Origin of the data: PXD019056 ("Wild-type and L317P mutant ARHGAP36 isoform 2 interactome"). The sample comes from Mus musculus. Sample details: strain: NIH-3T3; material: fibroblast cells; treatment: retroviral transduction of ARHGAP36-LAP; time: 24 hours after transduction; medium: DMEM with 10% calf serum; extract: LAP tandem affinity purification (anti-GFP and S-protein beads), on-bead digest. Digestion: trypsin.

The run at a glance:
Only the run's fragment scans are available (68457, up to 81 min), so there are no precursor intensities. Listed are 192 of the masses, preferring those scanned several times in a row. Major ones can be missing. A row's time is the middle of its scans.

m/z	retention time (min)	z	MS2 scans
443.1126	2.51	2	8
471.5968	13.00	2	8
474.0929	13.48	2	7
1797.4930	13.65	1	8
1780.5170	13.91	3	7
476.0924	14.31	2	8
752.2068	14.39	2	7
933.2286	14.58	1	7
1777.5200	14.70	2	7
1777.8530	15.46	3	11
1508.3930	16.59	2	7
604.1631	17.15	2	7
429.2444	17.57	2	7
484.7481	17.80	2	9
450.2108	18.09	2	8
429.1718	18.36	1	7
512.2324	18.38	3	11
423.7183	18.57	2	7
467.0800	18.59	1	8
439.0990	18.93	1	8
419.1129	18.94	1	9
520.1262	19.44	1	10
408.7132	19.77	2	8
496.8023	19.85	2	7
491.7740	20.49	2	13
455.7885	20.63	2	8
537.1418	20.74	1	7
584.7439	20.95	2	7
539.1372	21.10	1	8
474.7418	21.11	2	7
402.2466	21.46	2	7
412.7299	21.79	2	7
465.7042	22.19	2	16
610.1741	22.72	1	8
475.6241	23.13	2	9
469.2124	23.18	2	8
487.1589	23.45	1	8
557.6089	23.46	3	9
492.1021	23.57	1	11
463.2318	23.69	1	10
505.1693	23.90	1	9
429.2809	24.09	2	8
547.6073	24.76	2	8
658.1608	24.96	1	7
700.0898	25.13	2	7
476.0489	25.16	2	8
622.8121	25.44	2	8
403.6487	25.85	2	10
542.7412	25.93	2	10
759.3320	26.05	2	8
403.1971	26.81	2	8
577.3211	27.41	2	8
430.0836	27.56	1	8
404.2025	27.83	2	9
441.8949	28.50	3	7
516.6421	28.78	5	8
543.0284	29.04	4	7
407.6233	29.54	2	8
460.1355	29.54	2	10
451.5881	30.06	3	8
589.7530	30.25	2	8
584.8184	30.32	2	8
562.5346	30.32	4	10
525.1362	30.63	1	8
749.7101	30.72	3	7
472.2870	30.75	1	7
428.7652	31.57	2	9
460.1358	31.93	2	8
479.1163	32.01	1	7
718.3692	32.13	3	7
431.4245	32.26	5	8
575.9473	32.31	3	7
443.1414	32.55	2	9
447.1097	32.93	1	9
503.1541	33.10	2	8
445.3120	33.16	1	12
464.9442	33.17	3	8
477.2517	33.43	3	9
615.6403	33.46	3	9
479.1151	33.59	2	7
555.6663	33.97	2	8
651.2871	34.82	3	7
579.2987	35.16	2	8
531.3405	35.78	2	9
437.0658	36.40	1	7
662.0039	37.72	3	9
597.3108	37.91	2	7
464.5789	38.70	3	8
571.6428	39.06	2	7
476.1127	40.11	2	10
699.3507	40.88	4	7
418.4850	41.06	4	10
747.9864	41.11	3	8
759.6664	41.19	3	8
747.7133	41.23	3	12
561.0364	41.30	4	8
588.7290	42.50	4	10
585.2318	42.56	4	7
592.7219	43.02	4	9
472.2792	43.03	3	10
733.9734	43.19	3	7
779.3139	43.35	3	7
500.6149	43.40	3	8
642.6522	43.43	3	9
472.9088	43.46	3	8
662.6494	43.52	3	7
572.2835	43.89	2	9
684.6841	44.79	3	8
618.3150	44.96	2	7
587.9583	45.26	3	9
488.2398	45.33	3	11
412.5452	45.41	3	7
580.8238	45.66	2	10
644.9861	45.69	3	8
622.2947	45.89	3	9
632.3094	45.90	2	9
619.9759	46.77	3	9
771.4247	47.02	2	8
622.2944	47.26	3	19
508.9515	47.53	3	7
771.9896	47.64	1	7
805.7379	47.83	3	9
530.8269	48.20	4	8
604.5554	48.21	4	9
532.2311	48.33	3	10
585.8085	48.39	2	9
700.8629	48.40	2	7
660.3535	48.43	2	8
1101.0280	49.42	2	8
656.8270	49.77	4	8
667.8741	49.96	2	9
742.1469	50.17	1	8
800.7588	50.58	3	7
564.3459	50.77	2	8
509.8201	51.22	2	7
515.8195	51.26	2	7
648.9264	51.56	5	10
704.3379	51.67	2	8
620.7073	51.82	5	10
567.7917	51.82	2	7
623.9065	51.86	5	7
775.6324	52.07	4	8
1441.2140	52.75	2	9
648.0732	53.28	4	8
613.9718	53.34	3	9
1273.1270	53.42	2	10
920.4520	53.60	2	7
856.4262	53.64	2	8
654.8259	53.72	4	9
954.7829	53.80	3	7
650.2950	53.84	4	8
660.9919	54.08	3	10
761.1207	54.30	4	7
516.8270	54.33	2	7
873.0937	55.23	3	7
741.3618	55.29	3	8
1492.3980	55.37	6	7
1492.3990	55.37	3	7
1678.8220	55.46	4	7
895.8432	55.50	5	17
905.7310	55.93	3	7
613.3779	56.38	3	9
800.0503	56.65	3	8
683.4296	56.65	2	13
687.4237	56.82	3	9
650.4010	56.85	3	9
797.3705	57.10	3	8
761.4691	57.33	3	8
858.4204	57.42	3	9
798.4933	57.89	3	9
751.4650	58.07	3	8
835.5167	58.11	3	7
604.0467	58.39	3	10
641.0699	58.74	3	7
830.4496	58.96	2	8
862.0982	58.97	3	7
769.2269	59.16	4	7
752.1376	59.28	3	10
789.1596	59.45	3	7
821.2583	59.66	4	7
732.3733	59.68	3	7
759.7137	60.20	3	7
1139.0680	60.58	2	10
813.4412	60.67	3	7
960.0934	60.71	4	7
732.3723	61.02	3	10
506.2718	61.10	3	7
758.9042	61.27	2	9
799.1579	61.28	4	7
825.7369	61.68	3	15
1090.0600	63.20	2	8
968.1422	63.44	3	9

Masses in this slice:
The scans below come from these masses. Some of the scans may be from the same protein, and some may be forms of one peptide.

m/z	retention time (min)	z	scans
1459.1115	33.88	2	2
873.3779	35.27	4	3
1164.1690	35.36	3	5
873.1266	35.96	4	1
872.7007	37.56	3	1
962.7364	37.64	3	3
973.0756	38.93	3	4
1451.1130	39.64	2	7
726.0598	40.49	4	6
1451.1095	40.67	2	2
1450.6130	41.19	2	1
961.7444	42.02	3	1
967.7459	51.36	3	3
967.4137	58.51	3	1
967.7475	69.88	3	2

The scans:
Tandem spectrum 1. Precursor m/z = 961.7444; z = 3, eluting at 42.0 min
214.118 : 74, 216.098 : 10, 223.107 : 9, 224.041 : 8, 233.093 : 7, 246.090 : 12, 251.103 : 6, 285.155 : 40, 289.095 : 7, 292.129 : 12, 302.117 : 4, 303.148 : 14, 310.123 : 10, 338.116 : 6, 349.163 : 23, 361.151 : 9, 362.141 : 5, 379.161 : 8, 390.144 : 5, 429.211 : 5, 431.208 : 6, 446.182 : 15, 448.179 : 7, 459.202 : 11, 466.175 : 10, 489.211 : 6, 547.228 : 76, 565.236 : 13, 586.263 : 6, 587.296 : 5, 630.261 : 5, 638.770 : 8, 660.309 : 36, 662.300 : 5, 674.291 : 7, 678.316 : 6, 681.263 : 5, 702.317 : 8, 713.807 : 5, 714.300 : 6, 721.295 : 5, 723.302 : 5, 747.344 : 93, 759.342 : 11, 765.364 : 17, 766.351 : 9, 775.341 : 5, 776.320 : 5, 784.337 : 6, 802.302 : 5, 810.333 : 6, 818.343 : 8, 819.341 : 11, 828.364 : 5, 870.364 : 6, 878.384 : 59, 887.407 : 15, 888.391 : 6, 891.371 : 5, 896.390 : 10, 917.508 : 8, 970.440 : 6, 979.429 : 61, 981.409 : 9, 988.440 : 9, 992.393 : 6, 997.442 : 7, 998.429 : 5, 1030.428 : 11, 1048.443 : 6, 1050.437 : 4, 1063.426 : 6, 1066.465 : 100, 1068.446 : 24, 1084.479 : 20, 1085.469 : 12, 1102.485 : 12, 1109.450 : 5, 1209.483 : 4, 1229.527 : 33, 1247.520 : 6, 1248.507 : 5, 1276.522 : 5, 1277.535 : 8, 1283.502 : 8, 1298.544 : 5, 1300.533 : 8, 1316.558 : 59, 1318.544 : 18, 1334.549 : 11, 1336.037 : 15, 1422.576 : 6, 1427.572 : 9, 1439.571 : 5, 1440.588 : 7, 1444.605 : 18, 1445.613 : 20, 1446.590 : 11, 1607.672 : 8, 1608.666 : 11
Annotated peaks: y(9)-H2O 1066.465; y(6)-H2O 747.344; y(4)-H2O 547.228; b(2) 214.118; y(8)-H2O 979.429; y(7)-H2O 878.384; y(11)-H2O 1316.558; b(3) 285.155; y(5)-H2O 660.309; y(10)-H2O 1229.527; y(2) 349.163; y(9) 1084.479; y(12) 1445.613; y(6) 765.364; y(3)-H2O 446.182; int(C[Propionamide]K) 303.148; y(4) 565.236; int(AC[Propionamide]) 246.090; b(4) 459.202; y(13) 1608.666; y(11) 1334.549; y(7) 896.390; int(C[Propionamide]Y-CO) 310.123; int(TN) 216.098; int(SY-CO) 223.107; y(12)-H2O 1427.572; int(TM) 233.093; y(8) 997.442; int(NC[Propionamide]) 289.095; y(5) 678.316; y(10) 1247.520; int(C[Propionamide]Y) 338.116; b(9)-NH3 970.440; y(12)-H2O++ 714.300; y(17)++ 1063.426; int(SY) 251.103; a(4) 431.208; b(14)-NH3++ 810.333; b(5) 587.296; b(15)-H2O++ 891.371; int(TNC[Propionamide]) 390.144; b(13)++ 775.341; y(12)++ 723.302
Rank 1: NVAC[Propionamide]KNGQTNC[Propionamide]YQ[Ammonia-loss]SYSTMSITDC[Propionamide]R
Probability: 35%
Could also be: NVAC[Propionamide]KNGQ[Ammonia-loss]TNC[Propionamide]YQSYSTMSITDC[Propionamide]R [15%]; NVAC[Propionamide]KN[Ammonia-loss]GQTNC[Propionamide]YQSYSTMSITDC[Propionamide]R [15%]; NVAC[Propionamide]KNGQTN[Ammonia-loss]C[Propionamide]YQSYSTMSITDC[Propionamide]R [10%]
These differ only in where the modification sits.

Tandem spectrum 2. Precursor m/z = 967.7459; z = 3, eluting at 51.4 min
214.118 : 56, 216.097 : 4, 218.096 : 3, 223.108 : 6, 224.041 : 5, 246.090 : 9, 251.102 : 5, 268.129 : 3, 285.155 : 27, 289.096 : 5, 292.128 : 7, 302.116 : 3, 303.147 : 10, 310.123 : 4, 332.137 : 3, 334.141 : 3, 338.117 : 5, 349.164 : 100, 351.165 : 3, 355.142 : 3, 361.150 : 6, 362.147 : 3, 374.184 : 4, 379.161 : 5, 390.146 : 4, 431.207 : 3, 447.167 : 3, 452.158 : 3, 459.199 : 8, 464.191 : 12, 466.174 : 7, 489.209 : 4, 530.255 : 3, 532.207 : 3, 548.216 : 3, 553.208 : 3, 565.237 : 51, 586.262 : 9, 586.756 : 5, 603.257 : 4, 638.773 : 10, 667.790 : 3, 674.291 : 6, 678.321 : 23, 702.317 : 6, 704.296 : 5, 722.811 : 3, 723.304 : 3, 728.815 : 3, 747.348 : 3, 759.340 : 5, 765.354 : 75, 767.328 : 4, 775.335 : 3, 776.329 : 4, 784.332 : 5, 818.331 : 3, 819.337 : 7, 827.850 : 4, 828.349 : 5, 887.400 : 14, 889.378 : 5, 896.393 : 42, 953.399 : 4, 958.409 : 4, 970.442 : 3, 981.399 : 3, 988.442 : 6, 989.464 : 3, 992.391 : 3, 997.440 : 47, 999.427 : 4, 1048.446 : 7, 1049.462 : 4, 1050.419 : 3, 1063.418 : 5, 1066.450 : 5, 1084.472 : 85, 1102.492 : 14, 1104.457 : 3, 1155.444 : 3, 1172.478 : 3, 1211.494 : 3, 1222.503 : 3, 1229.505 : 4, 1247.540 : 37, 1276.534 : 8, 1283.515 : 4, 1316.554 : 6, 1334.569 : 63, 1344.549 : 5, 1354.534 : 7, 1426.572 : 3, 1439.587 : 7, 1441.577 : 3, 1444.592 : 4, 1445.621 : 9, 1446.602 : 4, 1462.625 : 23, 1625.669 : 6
Annotated peaks: y(2) 349.164; y(9) 1084.472; y(6) 765.354; y(11) 1334.569; b(2) 214.118; y(4) 565.237; y(8) 997.440; y(7) 896.393; y(10) 1247.540; b(3) 285.155; y(12) 1462.625; y(5) 678.321; b(8) 887.400; b(10) 1102.492; y(3) 464.191; int(C[Propionamide]K) 303.147; b(11)++ 638.773; int(AC[Propionamide]) 246.090; b(4) 459.199; b(11) 1276.534; int(YQ) 292.128; b(14)-NH3++ 819.337; int(C[Propionamide]YQ) 466.174; b(12) 1439.587; int(SY-CO) 223.108; b(6) 702.317; int(YQS-H2O) 361.150; b(9) 988.442; y(11)-H2O 1316.554; y(22)++ 1344.549; int(C[Propionamide]Y) 338.117; b(13)++ 784.332; b(14)++ 13C 828.349; int(SY) 251.102; int(YQS) 379.161; b(7) 759.340; int(NC[Propionamide]) 289.096; b(14)++ 827.850; int(C[Propionamide]Y-CO) 310.123; int(TN) 216.097; int(TNC[Propionamide]) 390.146; int(AC[Propionamide]KN[Deamidated]) 489.209; int(AC[Propionamide]K) 374.184; y(12)-H2O++ 722.811; y(11)++ 667.790; y(12)-NH3++ 723.304; int(NC[Propionamide]Y) 452.158; b(3)-NH3 268.129; a(4) 431.207; b(9)-H2O 970.442; int(AC[Propionamide]-CO) 218.096; y(3)-NH3 447.167; y(2)-NH3 332.137; y(4)-NH3 548.216; y(6)-H2O 747.348; int(TNC[Propionamide]Y) 553.208
Rank 1: NVAC[Propionamide]KN[Deamidated]GQTNC[Propionamide]YQSYSTMSITDC[Propionamide]R
Probability: 98%
Could also be: none found

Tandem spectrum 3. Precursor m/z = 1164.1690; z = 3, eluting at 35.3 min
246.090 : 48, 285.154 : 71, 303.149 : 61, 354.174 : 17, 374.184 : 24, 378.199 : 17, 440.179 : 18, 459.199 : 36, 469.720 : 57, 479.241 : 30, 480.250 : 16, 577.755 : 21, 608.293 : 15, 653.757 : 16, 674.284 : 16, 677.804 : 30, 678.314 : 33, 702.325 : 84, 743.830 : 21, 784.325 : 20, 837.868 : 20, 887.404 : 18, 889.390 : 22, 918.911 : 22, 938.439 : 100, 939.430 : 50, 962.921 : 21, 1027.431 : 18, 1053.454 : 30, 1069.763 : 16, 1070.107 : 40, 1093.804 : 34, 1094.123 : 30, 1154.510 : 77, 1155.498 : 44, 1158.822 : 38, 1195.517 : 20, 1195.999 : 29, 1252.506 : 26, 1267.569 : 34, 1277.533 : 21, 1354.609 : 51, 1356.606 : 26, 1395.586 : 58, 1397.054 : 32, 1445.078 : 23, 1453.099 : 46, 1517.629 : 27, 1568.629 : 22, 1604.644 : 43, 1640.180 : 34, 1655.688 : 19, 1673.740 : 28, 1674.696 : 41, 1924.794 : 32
Annotated peaks: y(8) 938.439; b(6) 702.325; y(10) 1154.510; b(3) 285.154; y(8)++ 469.720; y(12) 1354.609; b(4) 459.199; y(9) 1053.454; y(5) 479.241; y(12)++ 677.804; y(15) 1673.740; y(7)-NH3++ 374.184; y(16)++ 918.911; y(10)++ 577.755; b(13)++ 784.325; b(8) 887.404; y(4) 378.199; y(6) 608.293
Rank 1: NVAC[Propionamide]KN[Deamidated]GQTNC[Propionamide]YQSYSTMSITDC[Propionamide]RETGSSK
Probability: 35%
Could also be: NVAC[Propionamide]KNGQ[Deamidated]TNC[Propionamide]YQSYSTMSITDC[Propionamide]RETGSSK [25%]; NVAC[Propionamide]KNGQTN[Deamidated]C[Propionamide]YQSYSTMSITDC[Propionamide]RETGSSK [15%]; NVAC[Propionamide]KNGQTNC[Propionamide]YQ[Deamidated]SYSTMSITDC[Propionamide]RETGSSK [10%]
These differ only in where the modification sits.

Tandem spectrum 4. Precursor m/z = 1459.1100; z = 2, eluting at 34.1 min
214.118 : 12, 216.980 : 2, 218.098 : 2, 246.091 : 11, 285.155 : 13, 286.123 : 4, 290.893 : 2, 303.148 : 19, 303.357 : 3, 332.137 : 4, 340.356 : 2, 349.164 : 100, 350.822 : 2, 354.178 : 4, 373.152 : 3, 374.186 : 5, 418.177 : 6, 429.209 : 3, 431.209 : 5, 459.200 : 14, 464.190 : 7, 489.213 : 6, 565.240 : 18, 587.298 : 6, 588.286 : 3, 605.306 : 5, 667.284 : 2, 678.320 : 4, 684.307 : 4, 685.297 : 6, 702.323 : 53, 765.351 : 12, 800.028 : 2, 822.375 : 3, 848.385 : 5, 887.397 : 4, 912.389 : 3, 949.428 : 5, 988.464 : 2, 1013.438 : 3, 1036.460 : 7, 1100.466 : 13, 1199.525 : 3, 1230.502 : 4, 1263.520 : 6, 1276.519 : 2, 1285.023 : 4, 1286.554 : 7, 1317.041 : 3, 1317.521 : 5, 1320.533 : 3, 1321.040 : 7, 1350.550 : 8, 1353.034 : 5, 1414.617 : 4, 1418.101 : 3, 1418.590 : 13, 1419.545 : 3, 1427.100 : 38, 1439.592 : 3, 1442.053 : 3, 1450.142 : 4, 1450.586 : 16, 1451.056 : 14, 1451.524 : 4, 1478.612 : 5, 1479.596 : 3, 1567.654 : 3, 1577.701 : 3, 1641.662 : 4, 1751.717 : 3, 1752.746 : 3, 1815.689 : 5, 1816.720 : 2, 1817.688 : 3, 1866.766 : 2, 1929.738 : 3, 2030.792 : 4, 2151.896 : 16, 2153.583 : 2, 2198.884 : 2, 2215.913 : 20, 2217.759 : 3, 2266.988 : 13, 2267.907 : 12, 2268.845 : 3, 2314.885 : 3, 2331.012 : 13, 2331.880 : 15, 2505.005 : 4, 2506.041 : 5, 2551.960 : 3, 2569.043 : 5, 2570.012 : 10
Compared with scan 2, this peptide measures about 15.99 Da heavier. The peaks in common include scan 2's b(9), b(11), b(12), y(2), y(3), y(4), y(5) and y(6). Moved by the same mass: that scan's y(7) to 912.389, y(8) to 1013.438, y(9) to 1100.466, y(10) to 1263.520, y(11) to 1350.550.
Annotated peaks: y(2) 349.164; b(6) 702.323; precursor-CH4SO++ 1427.100; y(18) 2215.913; int(C[Propionamide]K) 303.148; y(4) 565.240; y(18)-CH4SO 2151.896; precursor-NH3++ 1450.586; b(4) 459.200; b(3) 285.155; y(9) 1100.466; b(2) 214.118; y(6) 765.351; int(AC[Propionamide]) 246.091; y(11) 1350.550; y(3) 464.190; y(11)-CH4SO 1286.554; int(AC[Propionamide]KN[Deamidated]) 489.213; y(10) 1263.520; b(6)-NH3 685.297; b(5) 587.298; int(C[Propionamide]KN[Deamidated]) 418.177; y(7)-CH4SO 848.385; b(22) 2569.043; y(12) 1478.612; int(AC[Propionamide]K) 374.186; y(5) 678.320; b(22)++ 1285.023; y(12)-CH4SO 1414.617; y(16) 2030.792; b(6)-H2O 684.307; b(8) 887.397; y(2)-NH3 332.137; y(13) 1641.662; b(13) 1567.654; y(14)-CH4SO 1751.717; b(12) 1439.592; y(7) 912.389; y(10)-CH4SO 1199.525; y(8) 1013.438; int(KN[Deamidated]GQ) 429.209; y(21)++ 1317.041; b(9) 988.464; b(11) 1276.519; y(18)-NH3 2198.884
Rank 1: NVAC[Propionamide]KN[Deamidated]GQTNC[Propionamide]YQSYSTM[Oxidation]SITDC[Propionamide]R
Probability: 99%
Could also be: none found

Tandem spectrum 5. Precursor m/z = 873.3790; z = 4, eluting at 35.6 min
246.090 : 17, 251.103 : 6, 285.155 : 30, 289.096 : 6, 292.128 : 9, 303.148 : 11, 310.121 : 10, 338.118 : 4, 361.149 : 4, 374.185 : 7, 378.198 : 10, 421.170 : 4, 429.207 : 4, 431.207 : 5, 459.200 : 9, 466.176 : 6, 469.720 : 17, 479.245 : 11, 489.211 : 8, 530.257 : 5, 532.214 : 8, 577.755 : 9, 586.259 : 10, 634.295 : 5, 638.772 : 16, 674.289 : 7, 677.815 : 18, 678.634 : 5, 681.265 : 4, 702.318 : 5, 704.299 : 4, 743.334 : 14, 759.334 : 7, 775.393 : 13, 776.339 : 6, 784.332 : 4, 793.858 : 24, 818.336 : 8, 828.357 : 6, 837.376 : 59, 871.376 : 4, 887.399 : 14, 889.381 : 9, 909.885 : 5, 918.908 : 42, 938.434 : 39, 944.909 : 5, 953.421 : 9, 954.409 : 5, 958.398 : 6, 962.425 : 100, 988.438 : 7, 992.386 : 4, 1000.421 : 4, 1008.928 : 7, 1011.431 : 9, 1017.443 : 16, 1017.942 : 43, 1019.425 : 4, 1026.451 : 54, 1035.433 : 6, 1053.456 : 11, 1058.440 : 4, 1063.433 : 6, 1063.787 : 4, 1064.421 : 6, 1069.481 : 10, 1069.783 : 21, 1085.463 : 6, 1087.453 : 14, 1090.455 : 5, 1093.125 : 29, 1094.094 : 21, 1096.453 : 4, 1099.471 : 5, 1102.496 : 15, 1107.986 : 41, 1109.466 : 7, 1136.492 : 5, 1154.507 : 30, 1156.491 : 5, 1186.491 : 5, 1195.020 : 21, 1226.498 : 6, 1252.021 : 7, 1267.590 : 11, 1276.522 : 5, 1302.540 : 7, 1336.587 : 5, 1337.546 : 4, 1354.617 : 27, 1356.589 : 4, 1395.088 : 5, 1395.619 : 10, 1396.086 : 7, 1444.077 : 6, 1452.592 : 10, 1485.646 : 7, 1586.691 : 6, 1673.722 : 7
Against scan 2, this peptide measures about 589.27 Da heavier. Shared peaks include that scan's b(6), b(7), b(8), b(9), b(10), b(11), b(11)++ and b(13)++. Moved by the same mass: that scan's y(2) to 938.434 (y(8) here), y(3) to 1053.456 (y(9) here), y(4) to 1154.507 (y(10) here), y(5) to 1267.590 (y(11) here), y(6) to 1354.617 (y(12) here).
Annotated peaks: y(17)++ 962.425; y(15)++ 837.376; y(18)++ 1026.451; y(18)-NH3++ 1017.942; y(16)++ 918.908; y(19)++ 1107.986; y(8) 938.434; b(3) 285.155; y(10) 1154.507; y(28)+++ 1093.125; y(12) 1354.617; y(14)++ 793.858; y(20)++ 1195.020; y(12)++ 677.815; y(8)++ 469.720; int(AC[Propionamide]) 246.090; y(18)-H2O++ 1017.443; b(11)++ 638.772; b(10) 1102.496; y(13)++ 743.334; b(8) 887.399; int(C[Propionamide]K) 303.148; y(9) 1053.456; y(11) 1267.590; y(5) 479.245; int(C[Propionamide]Y-CO) 310.121; y(4) 378.198; y(25)++ 1452.592; y(17)-H2O++ 953.421; y(10)++ 577.755; y(26)+++ 1011.431; b(4) 459.200; int(YQ) 292.128; int(AC[Propionamide]KN[Deamidated]) 489.211; y(7)-NH3++ 374.185; b(7) 759.334; b(9) 988.438; y(13) 1485.646; y(15) 1673.722; y(22)++ 1302.540; y(21)++ 1252.021; y(9)-H2O 1035.433; b(10)-NH3 1085.463; y(15)-H2O++ 828.357; int(C[Propionamide]YQ) 466.176; int(NC[Propionamide]) 289.096; y(14) 1586.691; int(SY) 251.103; y(25)-NH3++ 1444.077; y(11)++ 634.295; b(6) 702.318; y(19)-NH3++ 1099.471; y(20)-NH3++ 1186.491; a(4) 431.207; y(10)-H2O 1136.492; y(24)++ 1395.088; b(11) 1276.522; int(KN[Deamidated]GQ) 429.207; int(C[Propionamide]Y) 338.118; b(13)++ 784.332
Rank 1: NVAC[Propionamide]KN[Deamidated]GQTNC[Propionamide]YQSYSTMSITDC[Propionamide]RETGSSK
Probability: 99%
Could also be: none found

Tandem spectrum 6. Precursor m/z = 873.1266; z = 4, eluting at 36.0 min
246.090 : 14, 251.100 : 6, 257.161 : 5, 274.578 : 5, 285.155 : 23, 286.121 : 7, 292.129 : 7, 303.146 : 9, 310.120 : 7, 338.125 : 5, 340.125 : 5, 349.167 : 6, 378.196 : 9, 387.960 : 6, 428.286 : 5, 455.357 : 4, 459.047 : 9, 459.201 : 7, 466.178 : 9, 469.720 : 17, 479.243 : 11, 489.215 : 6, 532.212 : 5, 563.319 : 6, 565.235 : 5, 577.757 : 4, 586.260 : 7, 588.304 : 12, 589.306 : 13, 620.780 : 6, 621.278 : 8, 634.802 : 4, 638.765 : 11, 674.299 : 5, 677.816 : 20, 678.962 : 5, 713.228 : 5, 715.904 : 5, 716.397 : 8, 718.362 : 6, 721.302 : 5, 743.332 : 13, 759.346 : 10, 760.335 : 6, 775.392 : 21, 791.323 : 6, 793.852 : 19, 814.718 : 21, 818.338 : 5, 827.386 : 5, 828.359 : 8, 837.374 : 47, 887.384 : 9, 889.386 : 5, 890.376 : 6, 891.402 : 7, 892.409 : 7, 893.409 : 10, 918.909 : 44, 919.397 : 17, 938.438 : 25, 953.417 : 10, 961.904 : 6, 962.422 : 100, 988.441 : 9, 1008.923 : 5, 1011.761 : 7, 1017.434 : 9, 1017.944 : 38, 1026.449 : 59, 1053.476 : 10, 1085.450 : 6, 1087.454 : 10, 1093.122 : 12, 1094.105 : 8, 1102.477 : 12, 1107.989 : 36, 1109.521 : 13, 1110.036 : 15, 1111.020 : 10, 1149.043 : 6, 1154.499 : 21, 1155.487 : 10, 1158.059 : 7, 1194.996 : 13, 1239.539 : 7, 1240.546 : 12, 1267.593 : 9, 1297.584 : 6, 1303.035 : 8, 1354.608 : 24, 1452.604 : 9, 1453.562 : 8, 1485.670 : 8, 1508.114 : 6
Against scan 5, this peptide measures about 1.01 Da lighter. Shared peaks include that scan's y(13)++, y(14)++, y(15)++, y(16)++, y(17)++, y(18)++, y(19)++ and y(20)++.
Annotated peaks: y(17)++ 962.422; y(18)++ 1026.449; y(15)++ 837.374; y(16)++ 918.909; y(18)-NH3++ 1017.944; y(19)++ 1107.989; y(8) 938.438; y(12) 1354.608; b(3) 285.155; y(10) 1154.499; y(12)++ 677.816; y(14)++ 793.852; y(8)++ 469.720; int(AC[Propionamide]) 246.090; y(20)++ 1194.996; y(13)++ 743.332; y(5) 479.243; y(9) 1053.476; y(17)-H2O++ 953.417; y(18)-H2O++ 1017.434; int(C[Propionamide]K) 303.146; y(4) 378.196; y(11) 1267.593; y(15)-H2O++ 828.359; y(13) 1485.670; b(4) 459.201; int(YQ) 292.129; int(SY) 251.100; b(14)-H2O++ 818.338; a(3) 257.161; y(10)++ 577.757
Rank 1: NVAC[Propionamide]KNGQTNC[Propionamide]YQSYSTMSITDC[Propionamide]RETGSSK
Probability: 90%
Could also be: none found

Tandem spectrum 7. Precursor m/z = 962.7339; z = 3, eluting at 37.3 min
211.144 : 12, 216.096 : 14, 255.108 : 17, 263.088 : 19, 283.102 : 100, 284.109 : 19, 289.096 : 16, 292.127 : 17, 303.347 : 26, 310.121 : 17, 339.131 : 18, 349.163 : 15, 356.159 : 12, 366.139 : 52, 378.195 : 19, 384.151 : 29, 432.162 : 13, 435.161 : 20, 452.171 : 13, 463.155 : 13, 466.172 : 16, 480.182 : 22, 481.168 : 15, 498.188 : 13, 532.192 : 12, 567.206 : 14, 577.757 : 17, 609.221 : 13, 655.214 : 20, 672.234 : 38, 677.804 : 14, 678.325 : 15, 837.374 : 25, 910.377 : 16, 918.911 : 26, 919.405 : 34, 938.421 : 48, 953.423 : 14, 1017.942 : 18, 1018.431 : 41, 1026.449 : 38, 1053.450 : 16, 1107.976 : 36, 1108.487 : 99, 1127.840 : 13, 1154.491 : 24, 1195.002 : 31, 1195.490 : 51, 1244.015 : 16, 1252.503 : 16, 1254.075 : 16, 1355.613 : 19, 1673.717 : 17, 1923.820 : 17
Annotated peaks: b(3) 283.102; b(4)-H2O 366.139; b(20)-H2O++ 1195.490; y(8) 938.421; b(6) 672.234; y(18)++ 1026.449; y(19)++ 1107.976; y(16)++ 13C 919.405; y(20)++ 1195.002; b(4) 384.151; y(16)++ 918.911; y(15)++ 837.374; y(10) 1154.491; b(5)-H2O 480.182; b(6)-NH3 655.214; y(4) 378.195; y(18)-NH3++ 1017.942; y(17) 1923.820; y(15) 1673.717; a(3) 255.108; int(YQ) 292.127; y(10)++ 577.757; int(C[Propionamide]YQ) 466.172; int(NC[Propionamide]) 289.096; y(9) 1053.450; y(16)-NH3++ 910.377; b(5)-NH3 481.168; y(17)-H2O++ 953.423; int(TN) 216.096; y(12)++ 677.804; b(5) 498.188
Rank 1: N[Ammonia-loss]GQTNC[Propionamide]YQSYSTMSITDC[Propionamide]RETGSSK
Probability: 45%
Could also be: NGQ[Ammonia-loss]TNC[Propionamide]YQSYSTMSITDC[Propionamide]RETGSSK [30%]
These differ only in where the modification sits.

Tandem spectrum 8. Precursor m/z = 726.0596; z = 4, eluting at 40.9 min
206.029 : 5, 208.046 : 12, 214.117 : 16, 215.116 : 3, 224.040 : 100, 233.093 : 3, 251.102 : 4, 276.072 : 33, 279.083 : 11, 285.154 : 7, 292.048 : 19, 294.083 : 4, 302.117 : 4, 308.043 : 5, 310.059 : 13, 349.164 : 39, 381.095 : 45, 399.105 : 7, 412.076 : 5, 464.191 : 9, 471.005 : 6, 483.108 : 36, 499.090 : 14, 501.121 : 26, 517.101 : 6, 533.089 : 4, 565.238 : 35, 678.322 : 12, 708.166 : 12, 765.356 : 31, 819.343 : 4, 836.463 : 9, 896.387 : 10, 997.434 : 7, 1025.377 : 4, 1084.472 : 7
The same neutral mass as scan 2, in a different charge state, but 11 min earlier. Shared peaks include scan 2's y(2), y(3), y(4), y(5), y(6), y(7), y(8) and y(9).
Annotated peaks: y(2) 349.164; y(4) 565.238; y(6) 765.356; b(2) 214.117; y(5) 678.322; y(7) 896.387; y(3) 464.191; b(3) 285.154; y(9) 1084.472; y(8) 997.434; b(14)-NH3++ 819.343
Rank 1: NVAC[Propionamide]KN[Deamidated]GQTNC[Propionamide]YQSYSTMSITDC[Propionamide]R
Probability: 65%
Could also be: NVAC[Propionamide]KNGQTN[Deamidated]C[Propionamide]YQSYSTMSITDC[Propionamide]R [15%]

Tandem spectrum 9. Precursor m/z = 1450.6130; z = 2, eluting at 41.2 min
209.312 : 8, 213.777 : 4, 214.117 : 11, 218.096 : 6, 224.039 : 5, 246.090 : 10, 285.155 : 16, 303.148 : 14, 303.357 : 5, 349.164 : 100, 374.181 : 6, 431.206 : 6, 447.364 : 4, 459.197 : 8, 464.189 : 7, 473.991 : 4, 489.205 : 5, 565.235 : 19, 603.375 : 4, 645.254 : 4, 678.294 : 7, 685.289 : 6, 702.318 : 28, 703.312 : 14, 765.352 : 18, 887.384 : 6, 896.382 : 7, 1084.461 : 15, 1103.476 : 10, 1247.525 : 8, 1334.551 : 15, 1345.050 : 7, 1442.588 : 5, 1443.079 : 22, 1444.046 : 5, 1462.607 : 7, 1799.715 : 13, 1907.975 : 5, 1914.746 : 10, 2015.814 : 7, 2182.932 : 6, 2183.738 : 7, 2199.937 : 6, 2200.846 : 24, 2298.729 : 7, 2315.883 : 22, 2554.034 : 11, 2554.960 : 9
Against scan 2, the neutral mass is about 1.00 Da lighter. The peaks in common include scan 2's y(3), y(4), y(6), y(7), y(9), y(10), y(11) and y(12).
Annotated peaks: y(2) 349.164; y(4) 565.235; y(6) 765.352; b(3) 285.155; y(9) 1084.461; y(11) 1334.551; y(14) 1799.715; b(2) 214.117; int(AC[Propionamide]) 246.090; y(10) 1247.525; b(4) 459.197; y(12) 1462.607; y(3) 464.189; y(7) 896.382; int(AC[Propionamide]K) 374.181; y(18) 2199.937; a(4) 431.206
Rank 1: NVAC[Propionamide]KNGQTNC[Propionamide]YQSYSTMSITDC[Propionamide]R
Probability: 90%
Could also be: none found

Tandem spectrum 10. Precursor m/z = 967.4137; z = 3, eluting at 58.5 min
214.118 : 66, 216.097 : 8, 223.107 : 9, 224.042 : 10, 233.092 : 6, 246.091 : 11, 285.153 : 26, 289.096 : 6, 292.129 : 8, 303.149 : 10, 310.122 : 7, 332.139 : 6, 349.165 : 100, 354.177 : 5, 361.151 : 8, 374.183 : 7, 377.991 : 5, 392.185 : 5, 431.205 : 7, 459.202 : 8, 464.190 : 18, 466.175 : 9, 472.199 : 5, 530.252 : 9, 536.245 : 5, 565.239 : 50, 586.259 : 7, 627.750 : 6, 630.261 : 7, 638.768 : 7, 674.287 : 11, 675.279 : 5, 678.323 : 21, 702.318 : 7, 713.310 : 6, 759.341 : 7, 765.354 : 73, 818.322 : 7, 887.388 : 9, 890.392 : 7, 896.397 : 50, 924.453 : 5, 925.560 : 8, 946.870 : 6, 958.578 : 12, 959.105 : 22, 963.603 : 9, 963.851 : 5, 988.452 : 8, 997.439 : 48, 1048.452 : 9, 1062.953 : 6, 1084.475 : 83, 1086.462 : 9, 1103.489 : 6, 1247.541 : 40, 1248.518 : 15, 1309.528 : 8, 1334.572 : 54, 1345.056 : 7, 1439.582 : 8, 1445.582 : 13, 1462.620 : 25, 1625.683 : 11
Same neutral mass as scan 9, in a different charge state, but 17 min later. Recurring here: that scan's y(3), y(4), y(6), y(7), y(9), y(10), y(11) and y(12).
Annotated peaks: y(2) 349.165; y(9) 1084.475; y(6) 765.354; b(2) 214.118; y(11) 1334.572; y(4) 565.239; y(7) 896.397; y(8) 997.439; y(10) 1247.541; b(3) 285.153; y(12) 1462.620; y(5) 678.323; y(3) 464.190; int(AC[Propionamide]) 246.091; y(13) 1625.683; int(C[Propionamide]K) 303.149; int(C[Propionamide]YQ) 466.175; int(TN) 216.097; b(4) 459.202; int(YQ) 292.129; int(AC[Propionamide]K) 374.183; a(4) 431.205; int(NC[Propionamide]) 289.096; y(17)-H2O++ 1062.953; y(2)-NH3 332.139
Rank 1: NVAC[Propionamide]KNGQTNC[Propionamide]YQSYSTMSITDC[Propionamide]R
Probability: 99%
Could also be: none found

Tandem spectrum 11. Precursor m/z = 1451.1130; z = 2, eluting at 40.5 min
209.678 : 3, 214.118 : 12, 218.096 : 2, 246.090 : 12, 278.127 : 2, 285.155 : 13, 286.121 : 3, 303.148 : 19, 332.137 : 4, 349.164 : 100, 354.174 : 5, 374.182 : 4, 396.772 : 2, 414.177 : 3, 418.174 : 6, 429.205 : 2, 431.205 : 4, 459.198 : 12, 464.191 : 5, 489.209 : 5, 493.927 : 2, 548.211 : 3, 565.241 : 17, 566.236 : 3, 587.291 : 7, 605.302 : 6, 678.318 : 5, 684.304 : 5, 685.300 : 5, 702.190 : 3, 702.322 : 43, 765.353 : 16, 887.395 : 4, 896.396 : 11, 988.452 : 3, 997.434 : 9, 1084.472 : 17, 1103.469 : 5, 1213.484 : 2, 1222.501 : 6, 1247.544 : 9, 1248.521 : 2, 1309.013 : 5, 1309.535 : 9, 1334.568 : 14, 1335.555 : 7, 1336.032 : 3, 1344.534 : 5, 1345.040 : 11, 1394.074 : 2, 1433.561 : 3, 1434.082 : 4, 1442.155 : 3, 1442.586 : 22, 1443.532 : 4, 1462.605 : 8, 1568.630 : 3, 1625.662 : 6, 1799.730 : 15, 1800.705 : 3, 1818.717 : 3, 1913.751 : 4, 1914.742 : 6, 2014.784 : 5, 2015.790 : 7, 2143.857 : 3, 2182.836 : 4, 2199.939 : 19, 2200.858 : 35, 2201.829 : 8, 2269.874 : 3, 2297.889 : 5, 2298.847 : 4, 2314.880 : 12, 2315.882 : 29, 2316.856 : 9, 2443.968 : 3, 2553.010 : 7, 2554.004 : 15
The same neutral mass as scan 2, in a different charge state, but 11 min earlier. The peaks in common include that scan's y(5), y(6), y(7), y(8), y(9), y(10), y(11) and y(12).
Annotated peaks: y(2) 349.164; b(6) 702.322; precursor-NH3++ 1442.586; int(C[Propionamide]K) 303.148; y(18) 2199.939; y(9) 1084.472; y(4) 565.241; y(6) 765.353; y(14) 1799.730; y(11) 1334.568; b(3) 285.155; int(AC[Propionamide]) 246.090; b(2) 214.118; b(4) 459.198; y(7) 896.396; y(10) 1247.544; y(8) 997.434; y(12) 1462.605; y(22)-H2O++ 1335.555; b(5) 587.291; y(13) 1625.662; int(C[Propionamide]KN[Deamidated]) 418.174; y(15) 13C 1914.742; y(5) 678.318; int(AC[Propionamide]KN[Deamidated]) 489.209; y(3) 464.191; b(19)-H2O++ 1103.469; y(19)-NH3 2297.889; b(6)-NH3 685.300; b(6)-H2O 684.304; b(8) 887.395; y(15) 1913.751; a(4) 431.205; int(AC[Propionamide]K) 374.182; y(2)-NH3 332.137; b(15)-NH3 1800.705; y(22)-NH3++ 1336.032; y(4)-NH3 548.211; b(9) 988.452; int(KN[Deamidated]GQ) 429.205; y(23)++ 1394.074; y(20)-NH3++ 1213.484; int(AC[Propionamide]-CO) 218.096
Rank 1: NVAC[Propionamide]KN[Deamidated]GQTNC[Propionamide]YQSYSTMSITDC[Propionamide]R
Probability: 90%
Could also be: NVAC[Propionamide]KNGQ[Deamidated]TNC[Propionamide]YQSYSTMSITDC[Propionamide]R [10%]
These differ only in where the modification sits.

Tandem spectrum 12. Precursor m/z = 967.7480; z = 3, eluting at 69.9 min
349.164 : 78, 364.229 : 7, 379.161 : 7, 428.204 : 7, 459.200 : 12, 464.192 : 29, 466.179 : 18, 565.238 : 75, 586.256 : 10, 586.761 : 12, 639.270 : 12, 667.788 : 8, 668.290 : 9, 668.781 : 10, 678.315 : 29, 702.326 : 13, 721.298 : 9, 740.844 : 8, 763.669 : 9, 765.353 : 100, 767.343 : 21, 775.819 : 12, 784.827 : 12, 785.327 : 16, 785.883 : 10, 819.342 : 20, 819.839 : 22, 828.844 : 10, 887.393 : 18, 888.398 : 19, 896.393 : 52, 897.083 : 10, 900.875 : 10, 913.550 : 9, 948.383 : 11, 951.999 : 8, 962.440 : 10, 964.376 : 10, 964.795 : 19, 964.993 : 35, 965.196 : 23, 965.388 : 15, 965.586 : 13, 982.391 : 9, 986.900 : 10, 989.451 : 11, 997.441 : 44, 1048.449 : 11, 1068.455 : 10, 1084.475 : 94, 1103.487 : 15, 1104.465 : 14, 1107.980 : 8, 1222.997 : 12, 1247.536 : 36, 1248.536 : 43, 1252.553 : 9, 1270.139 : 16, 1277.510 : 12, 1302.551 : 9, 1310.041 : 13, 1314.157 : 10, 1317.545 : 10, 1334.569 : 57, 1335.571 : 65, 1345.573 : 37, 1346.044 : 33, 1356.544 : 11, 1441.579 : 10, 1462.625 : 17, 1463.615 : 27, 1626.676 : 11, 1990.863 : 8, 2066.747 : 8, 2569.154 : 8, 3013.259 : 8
The same precursor as scan 2, but 18 min later. Recurring here: scan 2's y(6), y(7), y(8), y(9), y(10), y(11), y(11)++ and y(12).
Annotated peaks: y(6) 765.353; y(9) 1084.475; y(2) 349.164; y(4) 565.238; y(11) 13C 1335.571; y(11) 1334.569; y(7) 896.393; y(8) 997.441; y(10) 13C 1248.536; y(10) 1247.536; y(5) 678.315; y(3) 464.192; b(14)-NH3++ 13C 819.839; b(14)-NH3++ 819.342; b(8) 13C 888.398; b(8) 887.393; y(12) 1462.625; b(6) 702.326; b(4) 459.200; b(13)-NH3++ 775.819; y(15)-H2O++ 948.383; b(15)-NH3++ 900.875; y(11)-NH3 1317.545; y(11)++ 13C 668.290; y(11)++ 667.788; int(YQS) 379.161
Rank 1: NVAC[Propionamide]KN[Deamidated]GQTNC[Propionamide]YQSYSTMSITDC[Propionamide]R
Probability: 90%
Could also be: none found

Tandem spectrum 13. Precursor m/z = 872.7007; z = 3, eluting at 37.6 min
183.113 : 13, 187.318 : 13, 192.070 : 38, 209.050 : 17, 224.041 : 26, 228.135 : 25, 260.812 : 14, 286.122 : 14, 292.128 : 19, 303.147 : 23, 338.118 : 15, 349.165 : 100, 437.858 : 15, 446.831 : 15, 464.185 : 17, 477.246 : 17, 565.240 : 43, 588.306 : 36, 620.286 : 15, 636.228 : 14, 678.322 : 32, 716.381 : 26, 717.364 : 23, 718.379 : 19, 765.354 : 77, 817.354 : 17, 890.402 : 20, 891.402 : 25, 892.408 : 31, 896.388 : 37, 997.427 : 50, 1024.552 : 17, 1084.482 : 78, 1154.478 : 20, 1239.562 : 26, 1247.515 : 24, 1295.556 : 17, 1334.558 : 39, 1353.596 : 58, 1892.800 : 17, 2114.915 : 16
Relative to scan 9, this peptide measures about 284.13 Da lighter. Shared peaks include scan 9's y(2), y(3), y(4), y(6), y(7), y(9), y(10) and y(11).
Annotated peaks: y(2) 349.165; y(9) 1084.482; y(6) 765.354; y(8) 997.427; y(4) 565.240; y(11) 1334.558; y(7) 896.388; y(5) 678.322; y(10) 1247.515; b(2) 303.147; b(9) 1154.478; int(YQ) 292.128; b(7) 817.354; y(3) 464.185; int(C[Propionamide]Y) 338.118; b(2)-NH3 286.122
Rank 1: C[Propionamide]KNGQTNC[Propionamide]YQSYSTMSITDC[Propionamide]R
Probability: 99%
Could also be: none found

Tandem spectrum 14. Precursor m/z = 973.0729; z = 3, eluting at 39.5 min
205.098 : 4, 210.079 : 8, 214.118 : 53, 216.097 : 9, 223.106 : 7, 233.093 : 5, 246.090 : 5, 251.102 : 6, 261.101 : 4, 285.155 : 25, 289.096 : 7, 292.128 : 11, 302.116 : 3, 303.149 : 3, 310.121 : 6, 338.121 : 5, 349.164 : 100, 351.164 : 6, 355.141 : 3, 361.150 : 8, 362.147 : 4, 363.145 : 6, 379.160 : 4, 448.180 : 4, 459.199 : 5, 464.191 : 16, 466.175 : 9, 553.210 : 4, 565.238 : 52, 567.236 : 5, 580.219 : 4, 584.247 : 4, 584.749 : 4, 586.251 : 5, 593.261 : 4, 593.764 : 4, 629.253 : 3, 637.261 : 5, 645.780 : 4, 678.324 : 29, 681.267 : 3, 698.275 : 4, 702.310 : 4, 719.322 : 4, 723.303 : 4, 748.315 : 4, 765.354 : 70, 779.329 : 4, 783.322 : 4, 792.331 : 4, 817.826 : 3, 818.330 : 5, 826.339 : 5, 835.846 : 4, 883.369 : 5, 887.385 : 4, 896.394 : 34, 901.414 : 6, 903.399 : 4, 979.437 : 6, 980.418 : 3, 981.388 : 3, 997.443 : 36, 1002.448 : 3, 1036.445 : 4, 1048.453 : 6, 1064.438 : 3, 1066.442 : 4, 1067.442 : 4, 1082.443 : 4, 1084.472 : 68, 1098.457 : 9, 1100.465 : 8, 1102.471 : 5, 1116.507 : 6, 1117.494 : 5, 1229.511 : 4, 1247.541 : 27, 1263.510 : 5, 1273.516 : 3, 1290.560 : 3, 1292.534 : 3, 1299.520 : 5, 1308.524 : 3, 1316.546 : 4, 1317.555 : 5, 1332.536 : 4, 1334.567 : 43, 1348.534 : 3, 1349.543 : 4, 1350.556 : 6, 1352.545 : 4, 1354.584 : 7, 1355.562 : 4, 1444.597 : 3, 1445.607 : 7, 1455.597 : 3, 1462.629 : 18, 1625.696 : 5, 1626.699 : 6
Same neutral mass as scan 4, at another charge, but 5 min later. Recurring here: scan 4's b(4), y(2), y(3), y(4), y(5), y(6), y(9) and y(11).
Annotated peaks: y(2) 349.164; y(6) 765.354; b(10)-H2O 1084.472; b(2) 214.118; y(4) 565.238; y(5) 678.324; b(3) 285.155; y(3) 464.191; int(YQ) 292.128; int(TN) 216.097; int(C[Propionamide]YQ) 466.175; int(YQS-H2O) 361.150; y(9) 1100.465; int(SY-CO) 223.106; int(NC[Propionamide]) 289.096; y(11) 1350.556; int(SY) 251.102; int(SY-H2O) 233.093; int(AC[Propionamide]) 246.090; b(4) 459.199; int(YQS) 379.160; int(NC[Propionamide]-CO) 261.101; y(7)-NH3++ 448.180; int(NC[Propionamide]YQ) 580.219; int(TNC[Propionamide]Y) 553.210; y(22)++ 1352.545; y(11)-H2O 1332.536; int(C[Propionamide]K) 303.149; y(21)-NH3++ 1308.524
Rank 1: NVAC[Propionamide]KN[Deamidated]GQTNC[Propionamide]YQSYSTM[Oxidation]SITDC[Propionamide]R
Probability: 70%
Could also be: NVAC[Propionamide]KNGQTN[Deamidated]C[Propionamide]YQSYSTM[Oxidation]SITDC[Propionamide]R [10%]

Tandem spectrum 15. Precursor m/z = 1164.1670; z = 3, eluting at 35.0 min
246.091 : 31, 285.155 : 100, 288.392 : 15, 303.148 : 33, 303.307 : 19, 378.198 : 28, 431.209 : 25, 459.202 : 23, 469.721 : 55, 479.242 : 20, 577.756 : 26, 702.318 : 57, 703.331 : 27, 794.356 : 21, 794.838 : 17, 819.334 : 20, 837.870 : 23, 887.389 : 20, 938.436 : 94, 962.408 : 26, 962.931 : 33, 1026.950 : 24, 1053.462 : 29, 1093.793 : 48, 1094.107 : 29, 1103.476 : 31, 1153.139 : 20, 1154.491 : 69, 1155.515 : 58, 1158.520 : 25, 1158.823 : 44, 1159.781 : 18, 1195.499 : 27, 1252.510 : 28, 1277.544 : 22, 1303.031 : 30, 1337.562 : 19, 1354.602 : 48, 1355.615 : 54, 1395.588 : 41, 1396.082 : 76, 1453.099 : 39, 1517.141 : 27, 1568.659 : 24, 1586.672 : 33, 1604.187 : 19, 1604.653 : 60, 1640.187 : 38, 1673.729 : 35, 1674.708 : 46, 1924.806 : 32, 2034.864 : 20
Annotated peaks: nothing assigned
Rank 1: none found

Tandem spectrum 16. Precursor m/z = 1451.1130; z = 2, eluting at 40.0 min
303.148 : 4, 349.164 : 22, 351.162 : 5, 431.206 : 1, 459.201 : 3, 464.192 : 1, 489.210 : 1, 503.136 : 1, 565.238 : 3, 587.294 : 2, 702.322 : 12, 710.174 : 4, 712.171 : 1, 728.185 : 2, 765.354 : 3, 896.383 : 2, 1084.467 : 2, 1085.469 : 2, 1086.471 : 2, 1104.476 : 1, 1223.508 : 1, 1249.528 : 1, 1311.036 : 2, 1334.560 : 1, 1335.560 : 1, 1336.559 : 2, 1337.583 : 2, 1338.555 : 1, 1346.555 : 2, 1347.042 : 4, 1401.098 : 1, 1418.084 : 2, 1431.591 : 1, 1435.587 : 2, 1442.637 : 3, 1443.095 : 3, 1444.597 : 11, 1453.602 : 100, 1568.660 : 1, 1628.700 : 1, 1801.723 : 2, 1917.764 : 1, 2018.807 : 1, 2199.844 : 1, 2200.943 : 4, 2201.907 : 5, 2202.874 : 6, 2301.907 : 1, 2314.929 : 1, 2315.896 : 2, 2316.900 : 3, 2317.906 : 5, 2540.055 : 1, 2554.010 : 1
The same precursor as scan 11. The peaks in common include scan 11's b(5), b(6), y(2), y(3), y(4), y(6), y(9) and y(11).
Annotated peaks: y(2) 349.164; b(6) 702.322; y(4) 565.238; y(6) 765.354; b(4) 459.201; b(10)-NH3 13C 1086.471; b(10)-NH3 1085.469; y(9) 1084.467; b(5) 587.294; y(22)-H2O++ 1335.560; y(19) 2314.929; a(4) 431.206; int(AC[Propionamide]KN[Deamidated]) 489.210; y(11) 1334.560; y(3) 464.192
Rank 1: NVAC[Propionamide]KN[Deamidated]GQTNC[Propionamide]YQSYSTMSITDC[Propionamide]R
Probability: 90%
Could also be: none found

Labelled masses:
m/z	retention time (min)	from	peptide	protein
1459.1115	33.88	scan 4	NVAC[Propionamide]KN[Deamidated]GQTNC[Propionamide]YQSYSTM[Oxidation]SITDC[Propionamide]R	RNASE1 of Bos taurus, a contaminant
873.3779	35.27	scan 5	NVAC[Propionamide]KN[Deamidated]GQTNC[Propionamide]YQSYSTMSITDC[Propionamide]RETGSSK	RNASE1 of Bos taurus, a contaminant
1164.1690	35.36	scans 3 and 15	NVAC[Propionamide]KN[Deamidated]GQTNC[Propionamide]YQSYSTMSITDC[Propionamide]RETGSSK (site uncertain)	RNASE1 of Bos taurus, a contaminant
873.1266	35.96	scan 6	NVAC[Propionamide]KNGQTNC[Propionamide]YQSYSTMSITDC[Propionamide]RETGSSK	RNASE1 of Bos taurus, a contaminant
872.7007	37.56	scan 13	C[Propionamide]KNGQTNC[Propionamide]YQSYSTMSITDC[Propionamide]R	RNASE1 of Bos taurus, a contaminant
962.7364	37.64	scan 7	N[Ammonia-loss]GQTNC[Propionamide]YQSYSTMSITDC[Propionamide]RETGSSK (only a guess)	RNASE1 of Bos taurus, a contaminant, if the peptide is right
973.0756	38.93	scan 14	NVAC[Propionamide]KN[Deamidated]GQTNC[Propionamide]YQSYSTM[Oxidation]SITDC[Propionamide]R (uncertain)	RNASE1 of Bos taurus, a contaminant, if the peptide is right
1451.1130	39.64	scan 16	NVAC[Propionamide]KN[Deamidated]GQTNC[Propionamide]YQSYSTMSITDC[Propionamide]R	RNASE1 of Bos taurus, a contaminant
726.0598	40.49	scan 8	NVAC[Propionamide]KN[Deamidated]GQTNC[Propionamide]YQSYSTMSITDC[Propionamide]R (uncertain)	RNASE1 of Bos taurus, a contaminant, if the peptide is right
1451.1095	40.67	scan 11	NVAC[Propionamide]KN[Deamidated]GQTNC[Propionamide]YQSYSTMSITDC[Propionamide]R (site uncertain)	RNASE1 of Bos taurus, a contaminant
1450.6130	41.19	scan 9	NVAC[Propionamide]KNGQTNC[Propionamide]YQSYSTMSITDC[Propionamide]R	RNASE1 of Bos taurus, a contaminant
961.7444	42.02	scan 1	NVAC[Propionamide]KNGQTNC[Propionamide]YQ[Ammonia-loss]SYSTMSITDC[Propionamide]R (only a guess)	RNASE1 of Bos taurus, a contaminant, if the peptide is right
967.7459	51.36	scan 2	NVAC[Propionamide]KN[Deamidated]GQTNC[Propionamide]YQSYSTMSITDC[Propionamide]R	RNASE1 of Bos taurus, a contaminant
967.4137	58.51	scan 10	NVAC[Propionamide]KNGQTNC[Propionamide]YQSYSTMSITDC[Propionamide]R	RNASE1 of Bos taurus, a contaminant
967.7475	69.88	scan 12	NVAC[Propionamide]KN[Deamidated]GQTNC[Propionamide]YQSYSTMSITDC[Propionamide]R	RNASE1 of Bos taurus, a contaminant

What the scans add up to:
- Scans 2, 3, 4, 5, 6, 9, 10, 11, 12, 13 and 16: 3 peptides of Ribonuclease pancreatic (RNASE1, P61823, Bos taurus), a common contaminant. These scans cover residues 88-117 of its 150 residues. Scans 1, 7, 8 and 14 may belong here too.